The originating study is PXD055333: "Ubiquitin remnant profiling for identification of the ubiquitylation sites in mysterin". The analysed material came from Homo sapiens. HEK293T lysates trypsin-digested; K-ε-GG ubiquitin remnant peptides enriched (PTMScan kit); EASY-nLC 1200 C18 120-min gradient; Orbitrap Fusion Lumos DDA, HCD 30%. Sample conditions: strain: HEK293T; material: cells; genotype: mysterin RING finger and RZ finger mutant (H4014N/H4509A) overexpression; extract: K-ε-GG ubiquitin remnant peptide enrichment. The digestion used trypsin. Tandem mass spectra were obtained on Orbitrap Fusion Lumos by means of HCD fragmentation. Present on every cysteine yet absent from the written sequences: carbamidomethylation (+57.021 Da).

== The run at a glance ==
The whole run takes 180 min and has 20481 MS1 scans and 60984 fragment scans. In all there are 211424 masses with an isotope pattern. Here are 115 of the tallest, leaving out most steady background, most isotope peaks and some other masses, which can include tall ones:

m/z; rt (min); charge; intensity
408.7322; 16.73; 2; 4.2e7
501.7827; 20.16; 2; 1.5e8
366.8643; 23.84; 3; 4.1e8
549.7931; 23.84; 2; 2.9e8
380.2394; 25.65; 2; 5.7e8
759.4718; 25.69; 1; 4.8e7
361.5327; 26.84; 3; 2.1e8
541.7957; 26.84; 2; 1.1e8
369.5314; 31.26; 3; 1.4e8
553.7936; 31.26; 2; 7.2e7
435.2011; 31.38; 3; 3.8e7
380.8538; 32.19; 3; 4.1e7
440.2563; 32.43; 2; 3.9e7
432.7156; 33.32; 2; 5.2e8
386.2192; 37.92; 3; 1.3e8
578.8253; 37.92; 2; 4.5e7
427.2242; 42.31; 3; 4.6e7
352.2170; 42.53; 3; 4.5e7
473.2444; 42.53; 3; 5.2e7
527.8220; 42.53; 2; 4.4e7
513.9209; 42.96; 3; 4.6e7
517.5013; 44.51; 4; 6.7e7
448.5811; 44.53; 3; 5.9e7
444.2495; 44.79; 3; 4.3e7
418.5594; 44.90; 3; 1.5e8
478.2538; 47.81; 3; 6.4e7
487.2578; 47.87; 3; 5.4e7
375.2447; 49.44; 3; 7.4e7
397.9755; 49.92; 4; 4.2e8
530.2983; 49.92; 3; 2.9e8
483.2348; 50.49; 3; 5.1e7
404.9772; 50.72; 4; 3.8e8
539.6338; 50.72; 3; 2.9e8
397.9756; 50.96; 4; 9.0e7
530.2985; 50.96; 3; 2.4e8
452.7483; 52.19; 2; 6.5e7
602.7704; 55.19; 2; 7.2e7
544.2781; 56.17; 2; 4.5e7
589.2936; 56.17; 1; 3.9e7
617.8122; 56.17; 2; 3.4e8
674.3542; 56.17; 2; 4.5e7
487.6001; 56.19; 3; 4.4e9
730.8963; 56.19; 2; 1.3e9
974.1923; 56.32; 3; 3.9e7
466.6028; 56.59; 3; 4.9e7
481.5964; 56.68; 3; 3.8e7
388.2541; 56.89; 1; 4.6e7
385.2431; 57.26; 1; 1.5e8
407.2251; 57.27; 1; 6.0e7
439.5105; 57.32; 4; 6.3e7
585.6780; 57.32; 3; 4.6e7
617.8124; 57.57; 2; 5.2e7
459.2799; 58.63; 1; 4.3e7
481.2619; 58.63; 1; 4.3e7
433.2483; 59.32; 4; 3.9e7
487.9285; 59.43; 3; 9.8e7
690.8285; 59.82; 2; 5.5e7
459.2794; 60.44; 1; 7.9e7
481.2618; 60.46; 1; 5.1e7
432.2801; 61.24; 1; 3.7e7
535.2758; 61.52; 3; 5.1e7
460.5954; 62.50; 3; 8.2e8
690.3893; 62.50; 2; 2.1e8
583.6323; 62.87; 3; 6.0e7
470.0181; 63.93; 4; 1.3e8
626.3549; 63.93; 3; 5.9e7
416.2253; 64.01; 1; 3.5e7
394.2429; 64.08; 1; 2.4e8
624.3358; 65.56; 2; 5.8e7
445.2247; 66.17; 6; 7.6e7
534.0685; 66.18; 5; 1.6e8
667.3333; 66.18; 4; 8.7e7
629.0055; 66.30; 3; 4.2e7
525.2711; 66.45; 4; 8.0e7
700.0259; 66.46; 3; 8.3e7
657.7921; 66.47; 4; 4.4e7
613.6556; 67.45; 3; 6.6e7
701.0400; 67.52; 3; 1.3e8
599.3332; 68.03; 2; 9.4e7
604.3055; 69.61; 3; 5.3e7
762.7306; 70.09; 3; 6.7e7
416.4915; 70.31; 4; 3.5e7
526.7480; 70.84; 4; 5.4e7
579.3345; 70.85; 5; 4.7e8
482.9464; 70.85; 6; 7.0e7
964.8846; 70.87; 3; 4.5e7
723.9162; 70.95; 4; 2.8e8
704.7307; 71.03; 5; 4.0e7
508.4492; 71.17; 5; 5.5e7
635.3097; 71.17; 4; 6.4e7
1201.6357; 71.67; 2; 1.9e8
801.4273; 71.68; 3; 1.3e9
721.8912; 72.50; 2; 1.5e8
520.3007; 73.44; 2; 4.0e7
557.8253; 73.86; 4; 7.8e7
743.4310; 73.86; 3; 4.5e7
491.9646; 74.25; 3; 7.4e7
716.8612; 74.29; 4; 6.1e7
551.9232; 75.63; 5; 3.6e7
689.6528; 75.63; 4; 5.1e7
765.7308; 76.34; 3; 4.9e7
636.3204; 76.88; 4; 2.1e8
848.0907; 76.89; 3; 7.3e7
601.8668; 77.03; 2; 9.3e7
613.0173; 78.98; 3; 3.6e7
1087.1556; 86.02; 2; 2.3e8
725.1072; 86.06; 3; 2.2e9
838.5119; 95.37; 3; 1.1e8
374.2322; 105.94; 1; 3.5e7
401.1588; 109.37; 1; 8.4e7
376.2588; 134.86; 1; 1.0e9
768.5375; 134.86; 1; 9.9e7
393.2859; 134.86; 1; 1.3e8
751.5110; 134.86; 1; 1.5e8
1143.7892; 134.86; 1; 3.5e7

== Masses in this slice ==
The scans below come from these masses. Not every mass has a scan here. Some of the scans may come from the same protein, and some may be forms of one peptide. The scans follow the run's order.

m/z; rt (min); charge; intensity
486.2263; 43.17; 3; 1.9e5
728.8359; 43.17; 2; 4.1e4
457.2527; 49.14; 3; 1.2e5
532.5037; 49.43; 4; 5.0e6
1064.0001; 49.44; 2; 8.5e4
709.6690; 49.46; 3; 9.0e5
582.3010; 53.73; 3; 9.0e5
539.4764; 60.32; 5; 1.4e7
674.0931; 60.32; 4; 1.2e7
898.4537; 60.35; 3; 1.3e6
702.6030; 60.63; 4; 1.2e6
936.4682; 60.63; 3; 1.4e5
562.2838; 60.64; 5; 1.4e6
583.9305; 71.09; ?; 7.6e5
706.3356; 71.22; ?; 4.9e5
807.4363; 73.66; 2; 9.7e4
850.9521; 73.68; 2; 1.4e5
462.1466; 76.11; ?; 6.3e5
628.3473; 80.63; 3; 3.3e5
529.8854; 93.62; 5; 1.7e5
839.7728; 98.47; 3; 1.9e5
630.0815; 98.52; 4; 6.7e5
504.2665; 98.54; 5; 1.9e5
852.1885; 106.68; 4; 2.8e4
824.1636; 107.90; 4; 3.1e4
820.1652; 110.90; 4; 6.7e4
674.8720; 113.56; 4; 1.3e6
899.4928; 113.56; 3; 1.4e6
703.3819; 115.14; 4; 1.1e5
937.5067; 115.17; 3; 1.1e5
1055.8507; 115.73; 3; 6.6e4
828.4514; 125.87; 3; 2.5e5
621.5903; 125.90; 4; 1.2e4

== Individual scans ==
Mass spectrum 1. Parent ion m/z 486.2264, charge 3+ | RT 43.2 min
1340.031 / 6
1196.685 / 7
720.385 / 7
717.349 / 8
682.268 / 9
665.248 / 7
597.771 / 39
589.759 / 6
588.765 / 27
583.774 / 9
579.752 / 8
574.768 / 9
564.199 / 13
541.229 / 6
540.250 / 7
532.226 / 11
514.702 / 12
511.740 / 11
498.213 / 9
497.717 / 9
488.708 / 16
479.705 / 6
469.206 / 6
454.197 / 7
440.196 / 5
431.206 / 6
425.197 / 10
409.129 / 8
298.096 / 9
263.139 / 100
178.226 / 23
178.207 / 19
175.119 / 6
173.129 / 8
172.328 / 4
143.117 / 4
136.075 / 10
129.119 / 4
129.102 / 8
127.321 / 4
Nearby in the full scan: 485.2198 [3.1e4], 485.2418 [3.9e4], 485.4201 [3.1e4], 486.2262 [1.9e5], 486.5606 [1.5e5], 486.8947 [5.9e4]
Annotated peaks: 263.139 = y2; 597.771 = b9 2+; 588.765 = b9-H2O 2+; 488.708 = b7-H2O 2+; 564.199 = b4; 298.096 = b2; 497.717 = b7 2+; 409.129 = b3-H2O; 454.197 = b6 2+; 665.248 = b5
Sequence: HCEHTK(+114.04)SLSPF (prob. 0.99)

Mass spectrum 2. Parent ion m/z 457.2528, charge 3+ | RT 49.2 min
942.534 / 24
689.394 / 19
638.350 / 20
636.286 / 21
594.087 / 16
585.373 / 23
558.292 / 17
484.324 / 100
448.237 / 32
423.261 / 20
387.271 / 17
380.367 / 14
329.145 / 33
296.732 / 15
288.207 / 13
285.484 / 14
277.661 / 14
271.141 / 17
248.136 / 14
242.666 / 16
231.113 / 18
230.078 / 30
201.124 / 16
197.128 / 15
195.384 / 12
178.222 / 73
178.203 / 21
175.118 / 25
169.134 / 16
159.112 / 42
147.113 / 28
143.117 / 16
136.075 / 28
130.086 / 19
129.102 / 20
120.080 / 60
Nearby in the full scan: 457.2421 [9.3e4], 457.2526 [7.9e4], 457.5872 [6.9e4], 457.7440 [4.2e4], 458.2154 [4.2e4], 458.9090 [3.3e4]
Annotated peaks: 484.324 = y4; 329.145 = b3; 230.078 = b2; 175.118 = y1; 942.534 = y7; 585.373 = y5; 558.292 = int VDK(+114.04)T; 387.271 = y3; 242.666 = y4 2+; 288.207 = y2
Sequence: NDVVDK(+114.04)TPVIR (prob. 0.99)

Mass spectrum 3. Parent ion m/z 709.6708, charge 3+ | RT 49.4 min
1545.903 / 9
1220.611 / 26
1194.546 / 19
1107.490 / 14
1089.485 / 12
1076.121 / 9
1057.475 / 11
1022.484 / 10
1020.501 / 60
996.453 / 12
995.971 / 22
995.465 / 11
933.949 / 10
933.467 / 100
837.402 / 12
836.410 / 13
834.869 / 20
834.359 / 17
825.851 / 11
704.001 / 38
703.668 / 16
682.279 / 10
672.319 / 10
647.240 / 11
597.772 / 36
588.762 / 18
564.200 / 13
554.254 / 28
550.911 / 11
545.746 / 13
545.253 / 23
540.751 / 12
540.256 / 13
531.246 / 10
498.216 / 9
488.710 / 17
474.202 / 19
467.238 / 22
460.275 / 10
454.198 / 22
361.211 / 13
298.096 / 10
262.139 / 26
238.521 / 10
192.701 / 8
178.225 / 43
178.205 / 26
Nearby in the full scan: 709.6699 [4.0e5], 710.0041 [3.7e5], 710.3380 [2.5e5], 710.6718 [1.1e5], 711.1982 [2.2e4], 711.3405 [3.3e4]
Compared with scan 1, this peptide measures about 670.33 Da heavier. The peaks in common include scan 1's b2, b4, b6 2+ and b9 2+. Moved by the same mass: that scan's y2 to 933.467 (y8 here).
Annotated peaks: 933.467 = y8; 1020.501 = y9; 704.001 = parent-NH3 3+; 597.772 = b9 2+; 554.254 = b8 2+; 1220.611 = y11; 262.139 = y2; 545.253 = b8-H2O 2+; 454.198 = b6 2+; 467.238 = y8 2+; 995.971 = y16 2+ iso1; 1194.546 = b9; 588.762 = b9-H2O 2+; 488.710 = b7-H2O 2+; 834.359 = b13 2+; 703.668 = parent-H2O 3+; 1107.490 = b8; 361.211 = y3; 545.746 = b8-NH3 2+; 836.410 = y7; 564.200 = b4; 1089.485 = b8-H2O; 995.465 = y16 2+; 825.851 = b13-NH3 2+; 647.240 = b5-H2O; 672.319 = y6-NH3; 460.275 = y4; 298.096 = b2
Sequence: HCEHTK(+114.04)SLSPFNDVVDK (prob. 0.99)

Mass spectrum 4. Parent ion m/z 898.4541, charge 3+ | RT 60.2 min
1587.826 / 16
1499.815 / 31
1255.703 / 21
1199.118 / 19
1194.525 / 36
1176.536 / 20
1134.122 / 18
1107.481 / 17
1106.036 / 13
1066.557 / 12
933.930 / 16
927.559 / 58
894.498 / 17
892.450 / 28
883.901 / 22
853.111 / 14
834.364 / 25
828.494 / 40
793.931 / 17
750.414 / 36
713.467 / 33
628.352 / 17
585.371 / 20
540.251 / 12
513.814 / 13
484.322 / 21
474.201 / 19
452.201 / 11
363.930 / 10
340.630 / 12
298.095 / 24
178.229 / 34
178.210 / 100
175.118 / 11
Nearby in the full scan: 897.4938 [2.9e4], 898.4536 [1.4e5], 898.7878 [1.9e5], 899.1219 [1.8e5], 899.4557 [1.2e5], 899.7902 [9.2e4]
Against scan 3, the neutral mass is about 566.35 Da heavier. Shared peaks include scan 3's b2, b8, b9 and b13 2+. Moved by the same mass, divided by the ion's charge: scan 3's y2 to 828.494 (y7 here), y3 to 927.559 (y8 here), y8 to 1499.815 (y13 here), y8 2+ to 750.414 (y13 2+ here).
Annotated peaks: 927.559 = y8; 828.494 = y7; 750.414 = y13 2+; 1194.525 = b9; 713.467 = y6; 1499.815 = y13; 892.450 = parent-H2O 3+; 834.364 = b13 2+; 298.095 = b2; 883.901 = b14 2+; 1255.703 = y11; 484.322 = y4; 1176.536 = b9-H2O; 585.371 = y5; 474.201 = int PFND; 1134.122 = y19 2+; 1107.481 = b8; 793.931 = y14 2+; 628.352 = y11 2+; 513.814 = y9 2+; 175.118 = y1
Sequence: HCEHTK(+114.04)SLSPFNDVVDKTPVIR (prob. 0.99)

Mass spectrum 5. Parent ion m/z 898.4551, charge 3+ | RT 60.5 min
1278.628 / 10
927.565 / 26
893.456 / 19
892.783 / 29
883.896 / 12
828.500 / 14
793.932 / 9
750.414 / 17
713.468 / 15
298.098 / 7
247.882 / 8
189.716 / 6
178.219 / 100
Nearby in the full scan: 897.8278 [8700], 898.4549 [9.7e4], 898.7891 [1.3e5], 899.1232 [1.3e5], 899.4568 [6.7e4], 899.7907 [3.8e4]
The same precursor as scan 4 and at about the same time. The peaks in common include scan 4's b2, b14 2+, y6, y7, y8, y13 2+ and y14 2+.
Annotated peaks: 892.783 = parent-NH3 3+; 927.565 = y8; 750.414 = y13 2+; 713.468 = y6; 828.500 = y7; 883.896 = b14 2+; 793.932 = y14 2+; 298.098 = b2
Sequence: HCEHTK(+114.04)SLSPFNDVVDKTPVIR (prob. 0.90)

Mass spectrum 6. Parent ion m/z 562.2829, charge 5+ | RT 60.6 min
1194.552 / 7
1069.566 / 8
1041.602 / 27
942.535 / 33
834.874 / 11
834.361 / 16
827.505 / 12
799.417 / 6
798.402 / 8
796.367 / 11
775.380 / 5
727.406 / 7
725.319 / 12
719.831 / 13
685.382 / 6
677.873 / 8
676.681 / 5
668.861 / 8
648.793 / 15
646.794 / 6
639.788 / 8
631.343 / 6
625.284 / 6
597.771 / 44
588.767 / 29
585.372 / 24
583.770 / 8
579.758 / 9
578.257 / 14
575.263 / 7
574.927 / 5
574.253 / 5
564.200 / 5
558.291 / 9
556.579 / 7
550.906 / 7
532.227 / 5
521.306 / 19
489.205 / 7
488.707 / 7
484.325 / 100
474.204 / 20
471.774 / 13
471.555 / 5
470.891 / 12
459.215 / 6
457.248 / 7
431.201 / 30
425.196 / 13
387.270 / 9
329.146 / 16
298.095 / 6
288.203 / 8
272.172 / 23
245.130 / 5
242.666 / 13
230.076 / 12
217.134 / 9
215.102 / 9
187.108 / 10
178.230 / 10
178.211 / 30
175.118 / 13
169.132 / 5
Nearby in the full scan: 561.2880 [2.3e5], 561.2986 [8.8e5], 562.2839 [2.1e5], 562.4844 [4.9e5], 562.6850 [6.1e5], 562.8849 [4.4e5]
Compared with scan 5, the neutral mass is about 114.03 Da heavier. The peaks in common include that scan's b2. Shifted by that mass: scan 5's y6 to 827.505, y7 to 942.535, y8 to 1041.602.
Annotated peaks: 484.325 = y4; 597.771 = b9 2+; 942.535 = y7; 431.201 = b10 3+; 588.767 = b9-H2O 2+; 1041.602 = y8; 585.372 = y5; 521.306 = y8 2+; 834.361 = b13 2+; 329.146 = int NDV; 242.666 = y4 2+; 719.831 = b11 2+; 471.774 = y7 2+; 175.118 = y1; 230.076 = int ND; 827.505 = y6; 187.108 = int DV-CO; 217.134 = int PF-CO; 387.270 = y3; 558.291 = int VDK(+114.04)T; 215.102 = int DV; 288.203 = y2; 1194.552 = b9; 556.579 = b13 3+; 489.205 = b7-NH3 2+; 488.707 = b7-H2O 2+; 457.248 = y11 3+; 685.382 = y11 2+; 298.095 = b2; 245.130 = int PF; 564.200 = b4
Sequence: HCEHTK(+114.04)SLSPFNDVVDK(+114.04)TPVIR (prob. 0.80); else none of these (prob. 0.20)

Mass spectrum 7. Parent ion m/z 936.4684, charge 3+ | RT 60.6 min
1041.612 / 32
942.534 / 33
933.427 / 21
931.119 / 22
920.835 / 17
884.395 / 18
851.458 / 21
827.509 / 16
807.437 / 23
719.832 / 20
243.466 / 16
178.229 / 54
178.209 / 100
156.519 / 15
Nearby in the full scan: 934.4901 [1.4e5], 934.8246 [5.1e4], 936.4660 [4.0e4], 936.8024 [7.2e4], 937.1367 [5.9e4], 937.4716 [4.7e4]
Annotated peaks: 942.534 = y7; 1041.612 = y8; 807.437 = y13 2+; 933.427 = b15 2+; 719.832 = b11 2+; 827.509 = y6
Sequence: HCEHTK(+114.04)SLSPFNDVVDK(+114.04)TPVIR (prob. 0.35); else none of these (prob. 0.65)

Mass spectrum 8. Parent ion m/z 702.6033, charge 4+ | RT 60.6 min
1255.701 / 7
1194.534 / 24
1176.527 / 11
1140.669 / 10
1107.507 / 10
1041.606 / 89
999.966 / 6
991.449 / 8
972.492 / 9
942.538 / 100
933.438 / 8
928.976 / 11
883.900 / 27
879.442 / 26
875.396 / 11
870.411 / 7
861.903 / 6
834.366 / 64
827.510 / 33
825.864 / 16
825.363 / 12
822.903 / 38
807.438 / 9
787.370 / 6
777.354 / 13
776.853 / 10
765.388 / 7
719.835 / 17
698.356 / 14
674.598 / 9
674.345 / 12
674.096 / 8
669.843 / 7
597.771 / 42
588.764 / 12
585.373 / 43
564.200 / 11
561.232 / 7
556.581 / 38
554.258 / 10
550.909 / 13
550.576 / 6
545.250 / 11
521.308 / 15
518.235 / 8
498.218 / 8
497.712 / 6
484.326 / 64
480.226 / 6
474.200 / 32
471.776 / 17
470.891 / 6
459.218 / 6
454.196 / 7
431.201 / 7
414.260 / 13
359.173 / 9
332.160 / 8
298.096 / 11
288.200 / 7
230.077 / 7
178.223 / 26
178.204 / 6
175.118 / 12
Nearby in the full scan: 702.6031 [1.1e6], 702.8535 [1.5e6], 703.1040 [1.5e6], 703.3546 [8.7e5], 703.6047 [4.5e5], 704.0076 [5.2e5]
Against scan 5, this peptide measures about 114.04 Da heavier. Recurring here: that scan's b2 and b14 2+. Shifted by that mass, divided by the ion's charge: that scan's y6 to 827.510, y7 to 942.538, y8 to 1041.606, y13 2+ to 807.438.
Annotated peaks: 942.538 = y7; 1041.606 = y8; 834.366 = b13 2+; 484.326 = y4; 585.373 = y5; 597.771 = b9 2+; 556.581 = b13 3+; 827.510 = y6; 474.200 = int PFND; 883.900 = b14 2+; 1194.534 = b9; 471.776 = y7 2+; 719.835 = b11 2+; 825.864 = b13-H2O 2+ iso1; 521.308 = y8 2+; 777.354 = b12 2+ iso1; 414.260 = y6 2+; 588.764 = b9-H2O 2+; 175.118 = y1; 825.363 = b13-H2O 2+; 564.200 = b4; 875.396 = b14-NH3 2+; 545.250 = b8-H2O 2+; 298.096 = b2; 1176.527 = b9-H2O; 1107.507 = b8; 776.853 = b12 2+; 554.258 = b8 2+; 1140.669 = y9; 807.438 = y13 2+; 359.173 = int PFN; 933.438 = b15 2+; 518.235 = b12 3+; 332.160 = int SPF; 431.201 = b10 3+; 454.196 = b6 2+; 1255.701 = y10; 230.077 = int ND; 288.200 = y2; 459.218 = int DK(+114.04)T; 480.226 = b11 3+; 497.712 = b7 2+
Sequence: HCEHTK(+114.04)SLSPFNDVVDK(+114.04)TPVIR (prob. 0.90)

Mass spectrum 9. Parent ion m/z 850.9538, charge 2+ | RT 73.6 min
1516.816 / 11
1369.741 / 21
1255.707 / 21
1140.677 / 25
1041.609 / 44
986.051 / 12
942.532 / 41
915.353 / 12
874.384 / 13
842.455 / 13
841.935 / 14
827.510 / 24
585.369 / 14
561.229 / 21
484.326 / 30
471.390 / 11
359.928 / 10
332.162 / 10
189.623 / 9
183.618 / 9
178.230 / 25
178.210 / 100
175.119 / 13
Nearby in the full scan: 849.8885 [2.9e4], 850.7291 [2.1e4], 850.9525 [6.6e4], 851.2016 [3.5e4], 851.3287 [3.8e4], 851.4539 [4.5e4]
Relative to scan 2, the neutral mass is about 331.16 Da heavier. The peaks in common include that scan's y1, y4, y5 and y7. Moved by the same mass: that scan's b2 to 561.229 (b5 here).
Annotated peaks: 1041.609 = y8; 942.532 = y7; 484.326 = y4; 1140.677 = y9; 827.510 = y6; 561.229 = b5; 1369.741 = y11; 1255.707 = y10; 841.935 = parent-H2O 2+; 585.369 = y5; 874.384 = b8; 175.119 = y1; 842.455 = parent-NH3 2+; 1516.816 = y12; 332.162 = b3
Sequence: SPFNDVVDK(+114.04)TPVIR (prob. 0.99)

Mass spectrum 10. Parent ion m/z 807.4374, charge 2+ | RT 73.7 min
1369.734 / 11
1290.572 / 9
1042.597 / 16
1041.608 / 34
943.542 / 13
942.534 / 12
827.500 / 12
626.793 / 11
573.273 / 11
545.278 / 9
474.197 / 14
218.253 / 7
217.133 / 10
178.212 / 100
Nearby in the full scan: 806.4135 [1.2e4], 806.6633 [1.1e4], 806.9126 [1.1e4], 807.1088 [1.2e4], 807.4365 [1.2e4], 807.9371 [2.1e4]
Relative to scan 9, this peptide measures about 87.03 Da lighter. The two peak together, so the shorter may have broken off the longer in the ion source. The peaks in common include scan 9's y6, y7, y8 and y11. Shifted by that mass: that scan's b5 to 474.197 (b4 here).
Annotated peaks: 1041.608 = y8; 474.197 = b4; 943.542 = y7 iso1; 942.534 = y7; 827.500 = y6; 573.273 = b5; 1369.734 = y11; 217.133 = a2
Sequence: PFNDVVDK(+114.04)TPVIR (prob. 0.90)

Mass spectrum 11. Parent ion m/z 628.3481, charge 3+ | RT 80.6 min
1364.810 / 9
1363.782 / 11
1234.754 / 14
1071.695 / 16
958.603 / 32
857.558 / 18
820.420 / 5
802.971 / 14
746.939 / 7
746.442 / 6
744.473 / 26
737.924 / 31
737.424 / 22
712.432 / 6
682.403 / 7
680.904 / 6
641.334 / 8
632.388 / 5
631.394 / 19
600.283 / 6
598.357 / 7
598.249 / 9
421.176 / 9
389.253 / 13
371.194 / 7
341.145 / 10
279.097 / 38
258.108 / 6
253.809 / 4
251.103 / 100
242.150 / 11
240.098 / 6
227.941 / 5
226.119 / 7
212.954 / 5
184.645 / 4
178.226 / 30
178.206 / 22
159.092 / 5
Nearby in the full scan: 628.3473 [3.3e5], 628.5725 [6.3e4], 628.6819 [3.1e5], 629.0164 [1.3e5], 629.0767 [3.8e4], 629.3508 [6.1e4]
Annotated peaks: 251.103 = a2; 279.097 = b2; 958.603 = y6; 737.924 = y10-NH3 2+; 744.473 = y4; 737.424 = y10-H2O 2+; 631.394 = y3; 857.558 = y5; 1071.695 = y7; 1234.754 = y8; 802.971 = y11 2+; 389.253 = y2; 242.150 = int IQ; 1363.782 = y9; 746.939 = y10 2+ iso1; 371.194 = int IQE; 682.403 = y9 2+; 258.108 = int QE; 240.098 = int QE-H2O; 746.442 = y10 2+
Sequence: DYIQEYLTLLK(+114.04)K(+114.04)K (prob. 0.75); else DYIQEYLTLLK(+114.04)KK(+114.04) (prob. 0.05); else none of these (prob. 0.20)

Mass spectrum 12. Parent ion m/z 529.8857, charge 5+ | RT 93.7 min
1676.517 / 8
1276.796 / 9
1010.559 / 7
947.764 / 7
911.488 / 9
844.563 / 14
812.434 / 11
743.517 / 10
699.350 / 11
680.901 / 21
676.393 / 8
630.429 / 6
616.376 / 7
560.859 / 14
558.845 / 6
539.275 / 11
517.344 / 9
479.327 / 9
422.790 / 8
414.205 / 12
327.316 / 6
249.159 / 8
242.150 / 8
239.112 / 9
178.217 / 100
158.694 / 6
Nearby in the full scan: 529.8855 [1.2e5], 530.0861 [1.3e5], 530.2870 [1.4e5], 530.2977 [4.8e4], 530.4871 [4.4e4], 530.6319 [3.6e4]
Annotated peaks: 680.901 = y10-NH3 2+; 844.563 = y6; 560.859 = y8 2+; 743.517 = y5; 517.344 = y3; 479.327 = y7 2+; 422.790 = y6 2+; 616.376 = y9-H2O 2+; 630.429 = y4
Sequence: YSFHDVKDYIQEYLTLLK(+114.04)KK (prob. 0.45); else YSFHDVKDYIQEYLTLLKK(+114.04)K (prob. 0.40)

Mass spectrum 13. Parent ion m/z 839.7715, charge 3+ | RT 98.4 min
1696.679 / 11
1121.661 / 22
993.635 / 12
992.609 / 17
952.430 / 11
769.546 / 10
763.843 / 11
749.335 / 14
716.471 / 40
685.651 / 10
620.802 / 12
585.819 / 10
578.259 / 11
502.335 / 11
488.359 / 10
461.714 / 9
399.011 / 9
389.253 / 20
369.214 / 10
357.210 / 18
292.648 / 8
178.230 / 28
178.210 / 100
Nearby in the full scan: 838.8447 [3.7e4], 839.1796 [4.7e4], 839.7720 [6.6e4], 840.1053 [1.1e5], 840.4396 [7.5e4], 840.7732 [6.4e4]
Annotated peaks: 716.471 = y5; 1121.661 = y8; 389.253 = y2; 992.609 = y7; 749.335 = b6; 502.335 = y3; 578.259 = b9 2+
Sequence: YSFHDVKDYIQEYLTLLK(+114.04)K (prob. 0.85); else none of these (prob. 0.15)

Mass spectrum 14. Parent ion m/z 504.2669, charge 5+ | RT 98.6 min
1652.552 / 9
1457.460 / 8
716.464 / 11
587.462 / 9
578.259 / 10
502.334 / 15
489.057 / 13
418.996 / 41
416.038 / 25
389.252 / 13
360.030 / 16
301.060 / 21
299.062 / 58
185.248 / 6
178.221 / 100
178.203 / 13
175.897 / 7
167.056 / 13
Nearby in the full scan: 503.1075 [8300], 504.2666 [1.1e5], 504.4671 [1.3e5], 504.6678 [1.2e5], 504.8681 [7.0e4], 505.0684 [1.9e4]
Same neutral mass as scan 13, in a different charge state and at about the same time. Recurring here: scan 13's b9 2+, y2, y3 and y5.
Annotated peaks: 502.334 = y3; 389.252 = y2; 716.464 = y5; 578.259 = b9 2+
Sequence: YSFHDVKDYIQEYLTLLK(+114.04)K (prob. 0.55); else none of these (prob. 0.45)

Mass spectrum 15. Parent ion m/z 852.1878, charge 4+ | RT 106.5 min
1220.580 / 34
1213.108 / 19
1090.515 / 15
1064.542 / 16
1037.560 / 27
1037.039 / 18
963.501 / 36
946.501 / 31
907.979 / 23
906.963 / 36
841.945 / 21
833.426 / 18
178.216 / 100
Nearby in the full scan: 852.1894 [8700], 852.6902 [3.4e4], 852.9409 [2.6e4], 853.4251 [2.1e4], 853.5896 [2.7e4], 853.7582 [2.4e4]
Annotated peaks: 906.963 = b14 2+; 963.501 = b15 2+; 1220.580 = y10; 946.501 = y8; 1037.039 = b16 2+; 833.426 = y7
Sequence: KKAFITEDK(+114.04)TELYMLFINCLEDSILEK (prob. 0.25); else KK(+114.04)AFITEDKTELYMLFINCLEDSILEK (prob. 0.20); else K(+114.04)KAFITEDKTELYMLFINCLEDSILEK (prob. 0.15); else none of these (prob. 0.40)

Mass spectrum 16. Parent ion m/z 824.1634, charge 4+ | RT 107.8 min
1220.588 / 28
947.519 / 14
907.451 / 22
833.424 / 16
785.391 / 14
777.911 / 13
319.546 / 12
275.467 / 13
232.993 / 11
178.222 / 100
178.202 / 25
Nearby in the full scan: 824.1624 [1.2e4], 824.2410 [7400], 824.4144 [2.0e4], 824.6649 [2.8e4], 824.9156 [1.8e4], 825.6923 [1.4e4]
Annotated peaks: 1220.588 = y10; 907.451 = b14 2+; 833.424 = y7
Sequence: KAFITEDK(+114.04)TELYM(+15.99)LFINCLEDSILEK (prob. 0.30); else K(+114.04)AFITEDKTELYM(+15.99)LFINCLEDSILEK (prob. 0.25); else none of these (prob. 0.45)

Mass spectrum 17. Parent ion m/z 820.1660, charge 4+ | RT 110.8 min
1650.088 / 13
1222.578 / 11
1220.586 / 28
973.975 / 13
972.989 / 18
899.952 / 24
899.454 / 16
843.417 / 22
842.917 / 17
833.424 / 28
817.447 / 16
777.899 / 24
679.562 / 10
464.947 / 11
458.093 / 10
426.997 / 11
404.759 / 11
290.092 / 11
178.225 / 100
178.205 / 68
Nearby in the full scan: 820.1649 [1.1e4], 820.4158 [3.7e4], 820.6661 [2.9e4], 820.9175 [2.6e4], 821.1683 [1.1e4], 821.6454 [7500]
Annotated peaks: 1220.586 = y10; 833.424 = y7; 899.952 = b14 2+ iso1; 843.417 = b13 2+ iso1; 972.989 = b15 2+; 842.917 = b13 2+; 899.454 = b14 2+
Sequence: KAFITEDK(+114.04)TELYMLFINCLEDSILEK (prob. 0.30); else K(+114.04)AFITEDKTELYMLFINCLEDSILEK (prob. 0.30); else none of these (prob. 0.40)

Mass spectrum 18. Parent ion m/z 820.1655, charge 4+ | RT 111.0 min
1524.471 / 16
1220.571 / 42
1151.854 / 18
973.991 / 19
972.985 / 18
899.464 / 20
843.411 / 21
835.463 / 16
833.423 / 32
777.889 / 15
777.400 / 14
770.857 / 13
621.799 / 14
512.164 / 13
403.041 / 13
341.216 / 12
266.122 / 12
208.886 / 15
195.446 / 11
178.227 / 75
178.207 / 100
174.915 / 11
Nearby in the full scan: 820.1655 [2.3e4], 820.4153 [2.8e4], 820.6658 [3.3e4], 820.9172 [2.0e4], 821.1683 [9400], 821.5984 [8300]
Annotated peaks: 1220.571 = y10; 833.423 = y7; 899.464 = b14 2+; 972.985 = b15 2+; 777.400 = b12 2+
Sequence: KAFITEDK(+114.04)TELYMLFINCLEDSILEK (prob. 0.35); else K(+114.04)AFITEDKTELYMLFINCLEDSILEK (prob. 0.25); else none of these (prob. 0.40)

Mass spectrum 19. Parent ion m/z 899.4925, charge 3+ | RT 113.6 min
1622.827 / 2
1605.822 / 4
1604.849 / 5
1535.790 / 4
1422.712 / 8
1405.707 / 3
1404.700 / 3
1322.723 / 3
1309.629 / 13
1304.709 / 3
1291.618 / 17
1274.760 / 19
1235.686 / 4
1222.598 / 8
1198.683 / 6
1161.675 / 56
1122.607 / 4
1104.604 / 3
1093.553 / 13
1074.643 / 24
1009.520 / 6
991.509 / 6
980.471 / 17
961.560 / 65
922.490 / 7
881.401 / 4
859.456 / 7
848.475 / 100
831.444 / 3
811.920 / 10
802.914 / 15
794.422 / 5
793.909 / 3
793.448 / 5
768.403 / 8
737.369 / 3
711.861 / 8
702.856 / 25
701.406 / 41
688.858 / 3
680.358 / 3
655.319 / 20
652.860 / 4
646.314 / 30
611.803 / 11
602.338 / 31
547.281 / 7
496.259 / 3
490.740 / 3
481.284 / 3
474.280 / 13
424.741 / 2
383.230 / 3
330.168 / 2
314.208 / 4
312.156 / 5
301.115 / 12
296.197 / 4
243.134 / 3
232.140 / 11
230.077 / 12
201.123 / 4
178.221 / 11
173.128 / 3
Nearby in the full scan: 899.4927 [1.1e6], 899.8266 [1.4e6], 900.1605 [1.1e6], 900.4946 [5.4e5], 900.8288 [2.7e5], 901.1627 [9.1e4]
Annotated peaks: 848.475 = y6; 961.560 = y7; 1161.675 = y9; 701.406 = y5; 602.338 = y4; 646.314 = b12-H2O 2+; 702.856 = b13-H2O 2+; 1074.643 = y8; 655.319 = b12 2+; 1274.760 = y10; 1291.618 = b12-H2O; 980.471 = b9; 802.914 = b15-H2O 2+; 1309.629 = b12; 1093.553 = b10; 474.280 = y3; 301.115 = b3; 230.077 = b2; 232.140 = y2; 611.803 = b11 2+; 811.920 = b15 2+; 711.861 = b13 2+; 1222.598 = b11; 1422.712 = b13; 768.403 = b14 2+; 547.281 = b10 2+; 859.456 = b16-H2O 2+; 1198.683 = y20 2+; 312.156 = int IES-H2O; 881.401 = b8; 201.123 = int SL; 296.197 = int SLL-H2O; 314.208 = int SLL; 1535.790 = b14; 680.358 = int PPEKEV; 831.444 = y6-NH3; 1405.707 = b13-H2O iso1; 490.740 = b9 2+; 481.284 = y7 2+; 1404.700 = b13-H2O; 173.128 = int SL-CO; 243.134 = int IE; 330.168 = int IES; 424.741 = y6 2+; 1622.827 = b15
Sequence: DNAPPEKEVIESLLSLLFVQK(+114.04)GR (prob. 0.99)

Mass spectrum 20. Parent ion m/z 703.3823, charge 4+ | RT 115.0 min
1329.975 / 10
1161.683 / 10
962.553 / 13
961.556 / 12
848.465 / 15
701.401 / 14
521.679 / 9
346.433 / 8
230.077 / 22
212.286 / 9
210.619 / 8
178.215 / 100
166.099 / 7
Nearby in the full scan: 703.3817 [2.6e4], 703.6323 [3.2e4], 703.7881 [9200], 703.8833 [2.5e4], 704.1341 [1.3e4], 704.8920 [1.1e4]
Annotated peaks: 230.077 = b2; 848.465 = y6; 701.401 = y5; 962.553 = y7 iso1; 961.556 = y7; 1161.683 = y9
Sequence: DNAPPEK(+114.04)EVIESLLSLLFVQK(+114.04)GR (prob. 0.30); else none of these (prob. 0.70)

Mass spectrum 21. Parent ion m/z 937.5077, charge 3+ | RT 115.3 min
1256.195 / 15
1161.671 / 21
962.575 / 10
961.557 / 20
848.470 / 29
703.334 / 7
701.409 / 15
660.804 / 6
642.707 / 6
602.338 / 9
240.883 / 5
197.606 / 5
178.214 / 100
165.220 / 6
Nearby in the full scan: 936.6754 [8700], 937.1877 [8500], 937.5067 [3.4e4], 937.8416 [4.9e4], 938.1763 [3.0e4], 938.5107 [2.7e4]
Annotated peaks: 848.470 = y6; 1161.671 = y9; 961.557 = y7; 701.409 = y5; 602.338 = y4; 703.334 = b12-H2O 2+
Sequence: DNAPPEK(+114.04)EVIESLLSLLFVQK(+114.04)GR (prob. 0.35); else none of these (prob. 0.65)

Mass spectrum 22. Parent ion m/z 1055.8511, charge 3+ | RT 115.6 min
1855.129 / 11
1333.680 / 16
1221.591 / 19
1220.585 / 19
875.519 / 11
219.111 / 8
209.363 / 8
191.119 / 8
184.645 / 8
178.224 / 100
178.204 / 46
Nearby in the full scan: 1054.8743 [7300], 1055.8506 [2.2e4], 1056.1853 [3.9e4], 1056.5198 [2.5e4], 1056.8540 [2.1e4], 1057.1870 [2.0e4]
Annotated peaks: 1221.591 = y10 iso1; 1220.585 = y10; 1333.680 = y11; 191.119 = a2; 219.111 = b2
Sequence: AFITEDK(+114.04)TELYM(+15.99)LFINCLEDSILEK (prob. 0.60); else none of these (prob. 0.40)

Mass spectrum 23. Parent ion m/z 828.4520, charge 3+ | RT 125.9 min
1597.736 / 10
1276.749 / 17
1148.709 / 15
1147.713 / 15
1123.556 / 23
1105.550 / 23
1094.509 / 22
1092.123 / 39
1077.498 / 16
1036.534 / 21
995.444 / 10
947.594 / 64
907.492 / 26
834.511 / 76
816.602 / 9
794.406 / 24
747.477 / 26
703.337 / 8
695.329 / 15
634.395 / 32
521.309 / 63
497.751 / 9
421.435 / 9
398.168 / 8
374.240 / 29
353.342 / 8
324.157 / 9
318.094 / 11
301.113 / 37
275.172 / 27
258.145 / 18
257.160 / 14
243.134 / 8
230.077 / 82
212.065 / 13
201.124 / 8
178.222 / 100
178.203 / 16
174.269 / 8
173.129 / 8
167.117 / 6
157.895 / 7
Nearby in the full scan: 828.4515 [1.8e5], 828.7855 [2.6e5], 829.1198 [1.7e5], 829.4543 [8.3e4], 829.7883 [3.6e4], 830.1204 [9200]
Relative to scan 19, this peptide measures about 213.12 Da lighter. The peaks in common include that scan's b2 and b3. Shifted by that mass, divided by the ion's charge: that scan's y20 2+ to 1092.123 (y18 2+ here).
Annotated peaks: 230.077 = b2; 834.511 = y7; 947.594 = y8; 521.309 = y4; 1092.123 = y18 2+; 301.113 = b3; 634.395 = y5; 374.240 = y3; 275.172 = y2; 747.477 = y6; 794.406 = int PPEK(+114.04)EV; 1094.509 = b9; 258.145 = y2-NH3; 1276.749 = y11; 1077.498 = b9-NH3; 1148.709 = y10 iso1; 1147.713 = y10; 257.160 = y2-H2O; 212.065 = b2-H2O; 995.444 = b8; 324.157 = int PPE; 173.129 = int SL-CO; 703.337 = b12-H2O 2+; 201.124 = int SL; 243.134 = int IE; 398.168 = b4
Sequence: DNAPPEK(+114.04)EVIESLLSLLFVQK (prob. 0.99)

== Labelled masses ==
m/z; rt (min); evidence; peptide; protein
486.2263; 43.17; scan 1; HCEHTK(+114.04)SLSPF; RNF213
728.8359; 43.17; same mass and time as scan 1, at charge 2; HCEHTK(+114.04)SLSPF; RNF213
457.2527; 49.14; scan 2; NDVVDK(+114.04)TPVIR; RNF213
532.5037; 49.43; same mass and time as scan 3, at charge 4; HCEHTK(+114.04)SLSPFNDVVDK; RNF213
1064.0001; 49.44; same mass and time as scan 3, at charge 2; HCEHTK(+114.04)SLSPFNDVVDK; RNF213
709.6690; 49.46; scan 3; HCEHTK(+114.04)SLSPFNDVVDK; RNF213
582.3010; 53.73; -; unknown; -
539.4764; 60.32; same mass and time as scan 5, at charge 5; HCEHTK(+114.04)SLSPFNDVVDKTPVIR; RNF213
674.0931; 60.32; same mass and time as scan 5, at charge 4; HCEHTK(+114.04)SLSPFNDVVDKTPVIR; RNF213
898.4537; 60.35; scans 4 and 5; HCEHTK(+114.04)SLSPFNDVVDKTPVIR; RNF213
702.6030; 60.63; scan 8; HCEHTK(+114.04)SLSPFNDVVDK(+114.04)TPVIR; RNF213
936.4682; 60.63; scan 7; HCEHTK(+114.04)SLSPFNDVVDK(+114.04)TPVIR (only a guess); RNF213, if the peptide is right
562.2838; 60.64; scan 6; HCEHTK(+114.04)SLSPFNDVVDK(+114.04)TPVIR (uncertain); RNF213, if the peptide is right
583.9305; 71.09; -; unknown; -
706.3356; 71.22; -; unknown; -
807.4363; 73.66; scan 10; PFNDVVDK(+114.04)TPVIR; RNF213
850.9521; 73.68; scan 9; SPFNDVVDK(+114.04)TPVIR; RNF213
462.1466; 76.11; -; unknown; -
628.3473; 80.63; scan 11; DYIQEYLTLLK(+114.04)K(+114.04)K (uncertain); RNF213, if the peptide is right
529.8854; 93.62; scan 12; YSFHDVKDYIQEYLTLLK(+114.04)KK (site uncertain); RNF213
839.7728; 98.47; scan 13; YSFHDVKDYIQEYLTLLK(+114.04)K; RNF213
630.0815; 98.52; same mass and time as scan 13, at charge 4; YSFHDVKDYIQEYLTLLK(+114.04)K; RNF213
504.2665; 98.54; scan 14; YSFHDVKDYIQEYLTLLK(+114.04)K (uncertain); RNF213, if the peptide is right
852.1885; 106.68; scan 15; KKAFITEDK(+114.04)TELYMLFINCLEDSILEK (only a guess); RNF213, if the peptide is right
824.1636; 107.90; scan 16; KAFITEDK(+114.04)TELYM(+15.99)LFINCLEDSILEK (only a guess); RNF213, if the peptide is right
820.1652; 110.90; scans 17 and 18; KAFITEDK(+114.04)TELYMLFINCLEDSILEK (only a guess); RNF213, if the peptide is right
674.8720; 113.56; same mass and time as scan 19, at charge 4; DNAPPEKEVIESLLSLLFVQK(+114.04)GR; RNF213
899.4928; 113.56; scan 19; DNAPPEKEVIESLLSLLFVQK(+114.04)GR; RNF213
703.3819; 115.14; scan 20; DNAPPEK(+114.04)EVIESLLSLLFVQK(+114.04)GR (only a guess); RNF213, if the peptide is right
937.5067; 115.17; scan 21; DNAPPEK(+114.04)EVIESLLSLLFVQK(+114.04)GR (only a guess); RNF213, if the peptide is right
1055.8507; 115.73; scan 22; AFITEDK(+114.04)TELYM(+15.99)LFINCLEDSILEK (uncertain); RNF213, if the peptide is right
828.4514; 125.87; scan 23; DNAPPEK(+114.04)EVIESLLSLLFVQK; RNF213
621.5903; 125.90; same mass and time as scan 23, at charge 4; DNAPPEK(+114.04)EVIESLLSLLFVQK; RNF213

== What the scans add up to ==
- Scans 1, 2, 3, 4, 5, 8, 9, 10, 12, 13, 19 and 23: 10 peptides of E3 ubiquitin-protein ligase RNF213 (RNF213, Q63HN8). These scans cover residues 4080-4102, 4110-4131 and 4141-4160 of its 5207 residues. Scans 6, 7, 11, 14, 15, 16, 17, 18, 20, 21 and 22 may belong here too.